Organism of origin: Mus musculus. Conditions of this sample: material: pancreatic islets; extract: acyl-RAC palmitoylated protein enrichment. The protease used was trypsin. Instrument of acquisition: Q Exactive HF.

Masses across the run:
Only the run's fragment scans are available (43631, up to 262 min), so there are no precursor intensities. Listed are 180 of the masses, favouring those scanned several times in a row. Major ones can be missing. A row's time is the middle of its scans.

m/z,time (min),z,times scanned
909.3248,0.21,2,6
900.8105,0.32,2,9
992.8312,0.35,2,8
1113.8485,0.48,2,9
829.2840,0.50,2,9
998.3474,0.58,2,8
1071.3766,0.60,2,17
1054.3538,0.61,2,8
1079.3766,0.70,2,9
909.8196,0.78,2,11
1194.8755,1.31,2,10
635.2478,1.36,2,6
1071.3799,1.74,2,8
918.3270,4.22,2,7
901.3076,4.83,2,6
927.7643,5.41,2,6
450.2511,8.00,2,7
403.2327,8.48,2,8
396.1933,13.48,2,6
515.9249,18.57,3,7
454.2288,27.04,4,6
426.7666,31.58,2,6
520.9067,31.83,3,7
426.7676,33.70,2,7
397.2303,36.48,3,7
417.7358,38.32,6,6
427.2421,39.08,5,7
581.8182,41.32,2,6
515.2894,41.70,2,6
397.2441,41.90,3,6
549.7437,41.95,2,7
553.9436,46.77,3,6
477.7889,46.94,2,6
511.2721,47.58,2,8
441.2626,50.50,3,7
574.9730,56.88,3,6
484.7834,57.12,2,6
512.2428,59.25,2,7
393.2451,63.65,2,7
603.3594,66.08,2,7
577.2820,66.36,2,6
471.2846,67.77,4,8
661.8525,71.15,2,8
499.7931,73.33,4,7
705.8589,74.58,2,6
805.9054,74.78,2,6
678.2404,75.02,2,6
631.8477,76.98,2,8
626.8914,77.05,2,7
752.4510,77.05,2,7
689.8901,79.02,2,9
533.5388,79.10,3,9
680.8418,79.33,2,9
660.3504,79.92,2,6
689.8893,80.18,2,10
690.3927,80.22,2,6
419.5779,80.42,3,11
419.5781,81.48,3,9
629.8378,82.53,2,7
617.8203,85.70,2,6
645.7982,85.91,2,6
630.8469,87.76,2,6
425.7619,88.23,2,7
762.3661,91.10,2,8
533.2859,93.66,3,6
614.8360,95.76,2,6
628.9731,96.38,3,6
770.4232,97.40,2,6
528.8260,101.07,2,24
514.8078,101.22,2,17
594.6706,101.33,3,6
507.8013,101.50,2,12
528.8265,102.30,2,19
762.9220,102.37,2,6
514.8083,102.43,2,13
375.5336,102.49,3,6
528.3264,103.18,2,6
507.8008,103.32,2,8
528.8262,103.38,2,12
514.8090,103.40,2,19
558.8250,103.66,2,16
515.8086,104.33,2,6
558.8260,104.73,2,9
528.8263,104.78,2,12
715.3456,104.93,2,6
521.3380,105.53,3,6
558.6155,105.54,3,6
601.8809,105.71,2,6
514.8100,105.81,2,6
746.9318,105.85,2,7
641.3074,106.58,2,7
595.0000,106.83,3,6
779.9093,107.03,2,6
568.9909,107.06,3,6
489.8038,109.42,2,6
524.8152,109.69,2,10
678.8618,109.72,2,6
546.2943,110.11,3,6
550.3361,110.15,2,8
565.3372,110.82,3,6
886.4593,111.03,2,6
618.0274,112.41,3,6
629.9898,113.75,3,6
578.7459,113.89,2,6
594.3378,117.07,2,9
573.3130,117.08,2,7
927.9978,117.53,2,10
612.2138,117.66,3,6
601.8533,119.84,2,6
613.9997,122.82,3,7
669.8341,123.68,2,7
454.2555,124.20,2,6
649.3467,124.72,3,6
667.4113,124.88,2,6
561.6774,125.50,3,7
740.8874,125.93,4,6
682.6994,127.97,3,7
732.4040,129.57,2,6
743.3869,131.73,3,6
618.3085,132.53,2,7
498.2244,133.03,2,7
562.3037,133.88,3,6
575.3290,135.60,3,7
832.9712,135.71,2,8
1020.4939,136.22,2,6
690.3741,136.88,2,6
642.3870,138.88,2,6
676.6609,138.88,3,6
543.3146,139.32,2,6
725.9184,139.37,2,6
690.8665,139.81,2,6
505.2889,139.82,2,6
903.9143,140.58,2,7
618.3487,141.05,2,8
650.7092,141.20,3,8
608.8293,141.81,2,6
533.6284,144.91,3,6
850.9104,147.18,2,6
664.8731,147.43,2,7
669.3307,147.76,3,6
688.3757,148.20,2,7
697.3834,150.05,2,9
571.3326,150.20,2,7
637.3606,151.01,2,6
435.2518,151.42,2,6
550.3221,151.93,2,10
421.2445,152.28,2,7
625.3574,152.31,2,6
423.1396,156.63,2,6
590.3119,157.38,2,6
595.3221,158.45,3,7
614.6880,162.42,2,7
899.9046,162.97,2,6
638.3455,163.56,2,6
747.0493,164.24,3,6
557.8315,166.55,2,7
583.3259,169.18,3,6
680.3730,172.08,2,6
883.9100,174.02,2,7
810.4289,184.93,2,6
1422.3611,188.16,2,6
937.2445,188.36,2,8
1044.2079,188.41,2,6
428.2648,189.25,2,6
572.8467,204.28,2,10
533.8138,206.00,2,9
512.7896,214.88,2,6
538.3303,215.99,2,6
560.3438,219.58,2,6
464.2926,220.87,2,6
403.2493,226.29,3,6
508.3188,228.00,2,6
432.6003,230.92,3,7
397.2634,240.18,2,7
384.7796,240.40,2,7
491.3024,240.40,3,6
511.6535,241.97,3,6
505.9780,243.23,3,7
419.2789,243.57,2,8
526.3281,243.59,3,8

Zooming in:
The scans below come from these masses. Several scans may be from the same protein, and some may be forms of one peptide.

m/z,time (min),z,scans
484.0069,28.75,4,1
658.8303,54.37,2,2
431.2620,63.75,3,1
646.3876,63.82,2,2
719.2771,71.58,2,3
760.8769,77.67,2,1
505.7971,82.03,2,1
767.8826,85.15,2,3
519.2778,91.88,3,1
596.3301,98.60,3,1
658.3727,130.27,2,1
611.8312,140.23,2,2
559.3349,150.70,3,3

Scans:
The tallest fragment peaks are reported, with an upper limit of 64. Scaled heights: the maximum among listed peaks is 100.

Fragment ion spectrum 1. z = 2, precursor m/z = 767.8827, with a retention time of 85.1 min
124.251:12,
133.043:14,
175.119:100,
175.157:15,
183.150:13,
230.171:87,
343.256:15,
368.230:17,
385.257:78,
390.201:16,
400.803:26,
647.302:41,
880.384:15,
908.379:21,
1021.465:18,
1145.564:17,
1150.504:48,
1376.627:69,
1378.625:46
What it could be:
#1 (+229.16)-C(+57.02)QETC(+57.02)IEPIR, probability 99%
Source protein: Keratin-associated protein (Krtap13-23, A0A571BEP9) (or a close relative), a common contaminant
Fragment matches:
immonium C(cam) 133.043
y1 175.119
whole tag 230.171
y3-NH3 368.230
y3 385.257
b1 390.201
b3 647.302
a5 880.384
b5 908.379
b6 1021.465
y9 1145.564
b7 1150.504

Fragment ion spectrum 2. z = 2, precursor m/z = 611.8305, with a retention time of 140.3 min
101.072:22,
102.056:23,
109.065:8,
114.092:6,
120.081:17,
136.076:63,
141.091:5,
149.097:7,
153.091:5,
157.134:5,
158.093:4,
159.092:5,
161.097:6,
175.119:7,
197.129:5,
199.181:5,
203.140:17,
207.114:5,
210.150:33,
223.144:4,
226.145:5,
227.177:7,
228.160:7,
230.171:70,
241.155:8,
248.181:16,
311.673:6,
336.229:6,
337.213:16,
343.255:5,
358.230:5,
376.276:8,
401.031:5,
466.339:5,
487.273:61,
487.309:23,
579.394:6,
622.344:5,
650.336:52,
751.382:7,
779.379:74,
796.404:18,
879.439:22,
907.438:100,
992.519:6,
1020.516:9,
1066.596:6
What it could be:
#1 (+229.16)-QEYEQLIA, probability 98%
Fragment matches:
immonium Q 101.072
immonium E 102.056
immonium Y 136.076
int(LI-CO) 199.181
y2 203.140
int(LI) 227.177
whole tag 230.171
b1 358.230
b2 487.273
a3 622.344
b3 650.336
a4 751.382
b4 779.379
a5 879.439
b5 907.438
b6 1020.516

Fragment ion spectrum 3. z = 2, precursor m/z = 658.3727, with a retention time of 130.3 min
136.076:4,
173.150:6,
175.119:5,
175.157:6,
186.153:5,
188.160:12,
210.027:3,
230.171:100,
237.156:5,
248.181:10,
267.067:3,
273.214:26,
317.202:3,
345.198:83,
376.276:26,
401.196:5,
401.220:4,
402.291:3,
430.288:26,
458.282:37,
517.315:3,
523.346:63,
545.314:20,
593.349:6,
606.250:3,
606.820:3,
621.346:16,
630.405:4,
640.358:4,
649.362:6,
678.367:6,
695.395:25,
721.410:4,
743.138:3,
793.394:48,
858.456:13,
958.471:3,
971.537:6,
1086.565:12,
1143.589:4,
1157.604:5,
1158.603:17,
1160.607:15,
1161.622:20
What it could be:
#1 (+229.16)-DLYGDFK(+229.16), probability 99%
Source protein: Neuronal membrane glycoprotein M6-a (Gpm6a, P35802)
Fragment matches:
immonium Y 136.076
whole tag 230.171
a1 317.202
b1 345.198
y1 376.276
a2 430.288
b2 458.282
y2 523.346
a3 593.349
b3 621.346
prec-H2O(2+) 649.362
b4 678.367
y4 695.395
b5 793.394
y5 858.456
y6 971.537

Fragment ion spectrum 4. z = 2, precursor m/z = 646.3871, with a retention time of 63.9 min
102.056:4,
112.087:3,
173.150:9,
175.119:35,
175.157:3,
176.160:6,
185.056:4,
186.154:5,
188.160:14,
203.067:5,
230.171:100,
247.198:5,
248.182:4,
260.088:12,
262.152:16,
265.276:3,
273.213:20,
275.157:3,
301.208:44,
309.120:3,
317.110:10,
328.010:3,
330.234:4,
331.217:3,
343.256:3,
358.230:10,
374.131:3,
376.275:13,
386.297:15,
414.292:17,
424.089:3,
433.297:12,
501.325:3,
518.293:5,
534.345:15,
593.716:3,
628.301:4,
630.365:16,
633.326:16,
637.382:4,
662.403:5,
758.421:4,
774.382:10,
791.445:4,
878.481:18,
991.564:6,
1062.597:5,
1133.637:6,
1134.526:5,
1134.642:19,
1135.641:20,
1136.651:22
What it could be:
#1 (+229.16)-AISEQTGK(+229.16), probability 99%
Source protein: ATP-citrate synthase (Acly, Q91V92)
Fragment matches:
immonium E 102.056
whole tag 230.171
a1 273.213
b1 301.208
y1 376.275
a2 386.297
b2 414.292
y2 433.297
b3 501.325
y3 534.345
b4 630.365
prec-H2O(2+) 637.382
y4 662.403
b5 758.421
y5 791.445
y6 878.481
y7 991.564

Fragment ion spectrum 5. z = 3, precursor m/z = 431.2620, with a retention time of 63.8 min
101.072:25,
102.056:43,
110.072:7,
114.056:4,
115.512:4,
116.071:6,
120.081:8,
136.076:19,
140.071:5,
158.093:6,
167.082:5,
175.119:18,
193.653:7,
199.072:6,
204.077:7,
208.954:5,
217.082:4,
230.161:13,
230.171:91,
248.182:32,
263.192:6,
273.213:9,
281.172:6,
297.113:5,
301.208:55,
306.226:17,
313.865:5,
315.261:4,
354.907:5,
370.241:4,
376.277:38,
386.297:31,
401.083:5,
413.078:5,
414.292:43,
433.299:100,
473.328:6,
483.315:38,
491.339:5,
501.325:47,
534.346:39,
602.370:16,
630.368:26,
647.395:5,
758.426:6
Same neutral mass as scan 4, at another charge and at about the same time. Recurring here: scan 4's b1, b2, b3, b4, b5, y1, y2 and y3.
What it could be:
#1 (+229.16)-AISEQTGK(+229.16), probability 99%
Source protein: ATP-citrate synthase (Acly, Q91V92)
Fragment matches:
immonium Q 101.072
immonium E 102.056
int(SE-H2O) 199.072
int(SE) 217.082
whole tag 230.171
a1 273.213
b1 301.208
y1 376.277
a2 386.297
b2 414.292
y2 433.299
a3 473.328
b3-H2O 483.315
b3 501.325
y3 534.346
a4 602.370
b4 630.368
b5 758.426

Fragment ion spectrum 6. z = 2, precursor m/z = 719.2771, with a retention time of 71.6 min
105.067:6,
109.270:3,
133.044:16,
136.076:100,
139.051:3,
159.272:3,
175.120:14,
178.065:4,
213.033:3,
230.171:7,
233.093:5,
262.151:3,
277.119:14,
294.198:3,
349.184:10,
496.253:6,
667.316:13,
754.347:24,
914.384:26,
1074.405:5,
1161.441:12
What it could be:
#1 (+42.01)-AYSC(+57.02)C(+57.02)SGNFSSR, probability 90%
Source protein: Keratin-associated protein (Krtap13-23, A0A571BEP9) (or a close relative), a common contaminant
Fragment matches:
immonium C(cam) 133.044
immonium Y 136.076
y1 175.120
y2 262.151
b2 277.119
y3 349.184
y4 496.253
y6 667.316
y7 754.347
y8 914.384
y9 1074.405
y10 1161.441

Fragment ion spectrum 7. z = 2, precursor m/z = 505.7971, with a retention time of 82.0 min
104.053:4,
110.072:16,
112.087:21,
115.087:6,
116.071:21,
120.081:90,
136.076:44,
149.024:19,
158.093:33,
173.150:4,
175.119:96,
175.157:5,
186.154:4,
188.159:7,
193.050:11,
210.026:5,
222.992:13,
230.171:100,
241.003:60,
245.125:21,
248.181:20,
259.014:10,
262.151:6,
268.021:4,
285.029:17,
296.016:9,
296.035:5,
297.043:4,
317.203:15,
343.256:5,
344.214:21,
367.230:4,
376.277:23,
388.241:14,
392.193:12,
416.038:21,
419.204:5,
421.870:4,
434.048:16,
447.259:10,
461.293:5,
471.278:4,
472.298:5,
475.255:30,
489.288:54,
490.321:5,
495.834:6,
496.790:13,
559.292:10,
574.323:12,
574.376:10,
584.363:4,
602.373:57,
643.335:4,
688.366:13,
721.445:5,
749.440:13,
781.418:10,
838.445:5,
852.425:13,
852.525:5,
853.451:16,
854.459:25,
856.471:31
What it could be:
#1 (+229.16)-SATLFSR, probability 80%
Source protein: ATP-citrate synthase (Acly, Q91V92), if the peptide is right
Fragment matches:
immonium R-NH3 112.087
immonium F 120.081
y1-NH3 158.093
y1 175.119
whole tag 230.171
y2-NH3 245.125
y2 262.151
b1 317.203
b2 388.241
y3-NH3 392.193
a3 461.293
b3-H2O 471.278
b3 489.288
prec-H2O(2+) 496.790
a4 574.376
b4-H2O 584.363
b4 602.373
a5 721.445
b5 749.440

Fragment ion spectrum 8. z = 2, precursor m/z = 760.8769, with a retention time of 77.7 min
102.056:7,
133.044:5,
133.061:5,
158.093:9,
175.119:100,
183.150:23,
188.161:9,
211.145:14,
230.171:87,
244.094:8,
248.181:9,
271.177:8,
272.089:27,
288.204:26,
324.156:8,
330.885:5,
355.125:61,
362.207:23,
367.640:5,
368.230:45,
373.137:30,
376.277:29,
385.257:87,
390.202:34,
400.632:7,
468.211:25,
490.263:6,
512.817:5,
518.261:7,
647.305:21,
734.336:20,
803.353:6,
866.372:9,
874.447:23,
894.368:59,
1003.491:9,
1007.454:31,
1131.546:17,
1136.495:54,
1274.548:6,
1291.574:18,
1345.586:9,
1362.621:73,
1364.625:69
What it could be:
#1 (+229.16)-C(+57.02)QESC(+57.02)IEPIR, probability 99%
Source protein: Keratin-associated protein (Krtap13-23, A0A571BEP9) (or a close relative), a common contaminant
Fragment matches:
immonium E 102.056
immonium C(cam) 133.044
y1-NH3 158.093
y1 175.119
int(PI-CO) 183.150
int(PI) 211.145
whole tag 230.171
y2-NH3 271.177
y2 288.204
a1 362.207
y3-NH3 368.230
y3 385.257
b1 390.202
a2 490.263
b2 518.261
b3 647.305
b4 734.336
a5 866.372
y7 874.447
b5 894.368
y8 1003.491
b6 1007.454
y9 1131.546
b7 1136.495

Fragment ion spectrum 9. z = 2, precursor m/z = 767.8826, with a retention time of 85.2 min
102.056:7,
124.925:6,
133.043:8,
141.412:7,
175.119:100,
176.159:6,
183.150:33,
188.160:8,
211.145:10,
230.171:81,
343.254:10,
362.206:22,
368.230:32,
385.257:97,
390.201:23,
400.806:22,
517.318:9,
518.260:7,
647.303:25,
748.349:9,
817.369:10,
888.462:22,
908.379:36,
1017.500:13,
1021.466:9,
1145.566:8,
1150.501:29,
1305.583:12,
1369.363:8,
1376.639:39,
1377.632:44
The same precursor as scan 1 and at about the same time. The peaks in common include scan 1's b1, b3, b5, b6, b7, y1, y3 and y9.
What it could be:
#1 (+229.16)-C(+57.02)QETC(+57.02)IEPIR, probability 99%
Source protein: Keratin-associated protein (Krtap13-23, A0A571BEP9) (or a close relative), a common contaminant
Fragment matches:
immonium E 102.056
immonium C(cam) 133.043
y1 175.119
int(PI-CO) 183.150
int(PI) 211.145
whole tag 230.171
a1 362.206
y3-NH3 368.230
y3 385.257
b1 390.201
b2 518.260
b3 647.303
b4 748.349
y7 888.462
b5 908.379
y8 1017.500
b6 1021.466
y9 1145.566
b7 1150.501

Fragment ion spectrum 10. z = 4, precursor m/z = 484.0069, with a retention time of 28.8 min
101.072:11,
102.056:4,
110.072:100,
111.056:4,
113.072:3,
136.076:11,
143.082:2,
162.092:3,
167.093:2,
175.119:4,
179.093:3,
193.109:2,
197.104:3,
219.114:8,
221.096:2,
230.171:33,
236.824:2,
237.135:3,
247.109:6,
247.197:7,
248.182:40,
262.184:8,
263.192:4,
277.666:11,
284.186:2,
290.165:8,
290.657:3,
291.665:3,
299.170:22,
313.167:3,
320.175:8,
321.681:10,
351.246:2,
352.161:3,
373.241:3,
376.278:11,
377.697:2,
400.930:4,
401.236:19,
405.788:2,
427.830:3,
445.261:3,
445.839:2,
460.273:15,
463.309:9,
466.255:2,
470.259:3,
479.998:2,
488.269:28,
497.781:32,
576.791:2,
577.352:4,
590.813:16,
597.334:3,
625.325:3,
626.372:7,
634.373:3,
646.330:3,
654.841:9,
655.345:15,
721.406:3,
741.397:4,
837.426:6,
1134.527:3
What it could be:
#1 (+229.16)-GNSHQGEPRDYSK(+229.16), probability 99%
Fragment matches:
immonium Q 101.072
immonium E 102.056
immonium H 110.072
immonium Y 136.076
whole tag 230.171
b4(2+) 313.167
a2 373.241
y1 376.278
b2 401.236
a3 460.273
y2 463.309
b3-H2O 470.259
b3 488.269
y6(2+) 497.781
y8(2+) 590.813
a4 597.334
b4 625.325
y3 626.372
y9-NH3(2+) 646.330
y9(2+) 654.841
y4 741.397

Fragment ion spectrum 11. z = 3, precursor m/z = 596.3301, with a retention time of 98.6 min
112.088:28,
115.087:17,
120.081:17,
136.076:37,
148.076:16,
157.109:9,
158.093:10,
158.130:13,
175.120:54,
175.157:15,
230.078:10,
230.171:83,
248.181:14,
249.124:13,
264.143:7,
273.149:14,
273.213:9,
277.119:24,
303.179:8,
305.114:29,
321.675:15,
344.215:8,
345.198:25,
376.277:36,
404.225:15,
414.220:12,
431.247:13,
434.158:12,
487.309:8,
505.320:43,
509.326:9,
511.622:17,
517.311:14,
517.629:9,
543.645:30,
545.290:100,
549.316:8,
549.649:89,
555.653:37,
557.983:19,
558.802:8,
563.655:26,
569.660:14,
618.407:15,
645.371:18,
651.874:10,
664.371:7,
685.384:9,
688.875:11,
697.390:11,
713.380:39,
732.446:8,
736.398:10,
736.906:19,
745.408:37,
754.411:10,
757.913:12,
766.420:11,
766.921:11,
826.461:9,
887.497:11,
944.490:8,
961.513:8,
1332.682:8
What it could be:
#1 (+229.16)-NSNPALNDNLEK(+229.16), probability 99%
Source protein: Chloride intracellular channel protein 1 (Clic1, Q9Z1Q5)
Fragment matches:
whole tag 230.171
b1 344.215
y1 376.277
b2-NH3 414.220
b2 431.247
y2-H2O 487.309
y2 505.320
b3 545.290
y3 618.407
a5 685.384
b5 713.380
y4 732.446
b6 826.461
y6-NH3 944.490
y6 961.513

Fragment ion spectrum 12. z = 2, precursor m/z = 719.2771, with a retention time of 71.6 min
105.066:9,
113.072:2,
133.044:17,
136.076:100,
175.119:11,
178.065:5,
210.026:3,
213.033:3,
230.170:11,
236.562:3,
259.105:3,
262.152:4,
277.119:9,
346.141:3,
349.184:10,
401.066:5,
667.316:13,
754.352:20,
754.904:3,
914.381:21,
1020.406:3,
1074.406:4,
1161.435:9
The same precursor as scan 6 and at about the same time. Shared peaks include that scan's y1, y2, y3, y6, y7, y8, y9 and y10.
What it could be:
#1 (+42.01)-AYSC(+57.02)C(+57.02)SGNFSSR, probability 90%
Source protein: Keratin-associated protein (Krtap13-23, A0A571BEP9) (or a close relative), a common contaminant
Fragment matches:
immonium C(cam) 133.044
immonium Y 136.076
y1 175.119
b2-H2O 259.105
y2 262.152
b2 277.119
b3-H2O 346.141
y3 349.184
y6 667.316
y7 754.352
y8 914.381
y9 1074.406
y10 1161.435

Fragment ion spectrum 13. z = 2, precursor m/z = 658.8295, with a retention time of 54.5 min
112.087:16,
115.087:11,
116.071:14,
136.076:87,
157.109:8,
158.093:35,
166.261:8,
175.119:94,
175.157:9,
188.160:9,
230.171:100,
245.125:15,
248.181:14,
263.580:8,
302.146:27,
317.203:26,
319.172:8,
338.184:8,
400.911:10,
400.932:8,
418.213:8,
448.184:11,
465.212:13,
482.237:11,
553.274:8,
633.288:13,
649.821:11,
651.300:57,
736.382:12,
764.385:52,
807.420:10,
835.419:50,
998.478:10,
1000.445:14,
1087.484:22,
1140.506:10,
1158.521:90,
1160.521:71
What it could be:
#1 (+229.16)-SC(+57.02)SSLAYGSR, probability 99%
Source protein: Keratin-associated protein (Krtap13-23, A0A571BEP9) (or a close relative), a common contaminant
Fragment matches:
immonium R-NH3 112.087
immonium Y 136.076
y1-H2O 157.109
y1-NH3 158.093
y1 175.119
whole tag 230.171
y2-NH3 245.125
y3-NH3 302.146
b1 317.203
y3 319.172
int(C(+57.02)SSL) 448.184
y4-NH3 465.212
y4 482.237
y5 553.274
b4-H2O 633.288
prec-H2O(2+) 649.821
b4 651.300
a5 736.382
b5 764.385
a6 807.420
b6 835.419
b7 998.478
y9 1000.445

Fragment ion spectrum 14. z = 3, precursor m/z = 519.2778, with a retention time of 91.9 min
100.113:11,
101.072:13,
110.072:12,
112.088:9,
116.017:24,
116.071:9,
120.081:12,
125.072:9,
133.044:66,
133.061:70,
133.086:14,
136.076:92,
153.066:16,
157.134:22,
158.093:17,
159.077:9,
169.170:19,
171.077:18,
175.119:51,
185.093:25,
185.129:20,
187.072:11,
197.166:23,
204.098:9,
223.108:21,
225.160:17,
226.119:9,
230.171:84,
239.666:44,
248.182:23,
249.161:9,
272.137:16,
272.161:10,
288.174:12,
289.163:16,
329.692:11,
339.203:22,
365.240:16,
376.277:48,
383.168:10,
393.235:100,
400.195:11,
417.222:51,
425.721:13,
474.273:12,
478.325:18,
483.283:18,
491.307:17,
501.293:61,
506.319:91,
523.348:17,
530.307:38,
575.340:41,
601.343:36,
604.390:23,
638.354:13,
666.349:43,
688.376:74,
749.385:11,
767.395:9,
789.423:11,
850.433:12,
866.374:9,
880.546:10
What it could be:
#1 (+229.16)-YIC(+57.02)TTSAIQNR, probability 99%
Source protein: ATP-citrate synthase (Acly, Q91V92)
Fragment matches:
immonium Q 101.072
immonium R-NH3 112.088
immonium C(cam) 133.044
immonium Y 136.076
int(AI-CO) 157.134
y1-NH3 158.093
int(SA) 159.077
y1 175.119
int(AI) 185.129
whole tag 230.171
y2-NH3 272.137
int(SAI) 272.161
y2 289.163
a1 365.240
b1 393.235
y3-NH3 400.195
y3 417.222
a2 478.325
b2 506.319
y4 530.307
y5 601.343
a3 638.354
b3 666.349
y6 688.376
b4-H2O 749.385
b4 767.395
y7 789.423
b5-H2O 850.433

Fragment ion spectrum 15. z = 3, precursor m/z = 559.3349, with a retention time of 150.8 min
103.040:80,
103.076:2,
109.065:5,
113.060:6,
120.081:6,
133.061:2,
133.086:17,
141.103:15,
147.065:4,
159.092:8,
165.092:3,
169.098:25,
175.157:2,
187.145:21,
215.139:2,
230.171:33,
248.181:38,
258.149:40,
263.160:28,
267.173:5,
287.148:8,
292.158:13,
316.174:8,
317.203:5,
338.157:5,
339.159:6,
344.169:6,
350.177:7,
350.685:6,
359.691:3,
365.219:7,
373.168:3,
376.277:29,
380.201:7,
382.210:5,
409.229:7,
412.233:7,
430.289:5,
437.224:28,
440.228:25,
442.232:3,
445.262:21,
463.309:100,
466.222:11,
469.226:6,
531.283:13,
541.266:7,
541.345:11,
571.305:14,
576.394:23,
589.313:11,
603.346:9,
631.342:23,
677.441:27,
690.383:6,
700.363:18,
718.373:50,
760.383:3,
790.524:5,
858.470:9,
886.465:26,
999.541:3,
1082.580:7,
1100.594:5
What it could be:
#1 (+229.16)-SQWSPALTISK(+229.16), probability 99%
Source protein: Ubiquitin-conjugating enzyme E2 D2 (Ube2d2, P62838) (or a close relative)
Fragment matches:
immonium W 159.092
whole tag 230.171
b1 317.203
y1 376.277
b2 445.262
y2 463.309
y3 576.394
a3 603.346
b3 631.342
y4 677.441
a4 690.383
b4-H2O 700.363
b4 718.373
y5 790.524
a6 858.470
b6 886.465
b7 999.541
b8-H2O 1082.580
b8 1100.594

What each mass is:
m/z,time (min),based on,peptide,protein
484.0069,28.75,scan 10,(+229.16)-GNSHQGEPRDYSK(+229.16),-
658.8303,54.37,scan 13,(+229.16)-SC(+57.02)SSLAYGSR,"Krtap13-23 (or a close relative), a contaminant"
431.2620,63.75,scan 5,(+229.16)-AISEQTGK(+229.16),Acly
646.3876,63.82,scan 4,(+229.16)-AISEQTGK(+229.16),Acly
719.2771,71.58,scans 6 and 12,(+42.01)-AYSC(+57.02)C(+57.02)SGNFSSR,"Krtap13-23 (or a close relative), a contaminant"
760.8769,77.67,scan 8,(+229.16)-C(+57.02)QESC(+57.02)IEPIR,"Krtap13-23 (or a close relative), a contaminant"
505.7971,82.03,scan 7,(+229.16)-SATLFSR (uncertain),"Acly, if the peptide is right"
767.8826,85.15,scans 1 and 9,(+229.16)-C(+57.02)QETC(+57.02)IEPIR,"Krtap13-23 (or a close relative), a contaminant"
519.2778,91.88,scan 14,(+229.16)-YIC(+57.02)TTSAIQNR,Acly
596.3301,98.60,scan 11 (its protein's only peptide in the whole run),(+229.16)-NSNPALNDNLEK(+229.16),Clic1 (rests on one peptide)
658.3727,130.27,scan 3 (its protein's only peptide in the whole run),(+229.16)-DLYGDFK(+229.16),Gpm6a (rests on one peptide)
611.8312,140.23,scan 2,(+229.16)-QEYEQLIA,-
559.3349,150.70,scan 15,(+229.16)-SQWSPALTISK(+229.16),Ube2d2 (or a close relative)

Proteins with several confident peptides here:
- Scans 1, 6, 8, 9, 12 and 13: 4 peptides of Keratin-associated protein (Krtap13-23, A0A571BEP9), a common contaminant. These scans cover residues 2-13, 56-65, 101-110 and 148-157 of its 216 residues.
- Scans 4, 5 and 14: 2 peptides of ATP-citrate synthase (Acly, Q91V92). These scans cover residues 5-12 and 18-28 of its 1091 residues. Scan 7 may belong here too.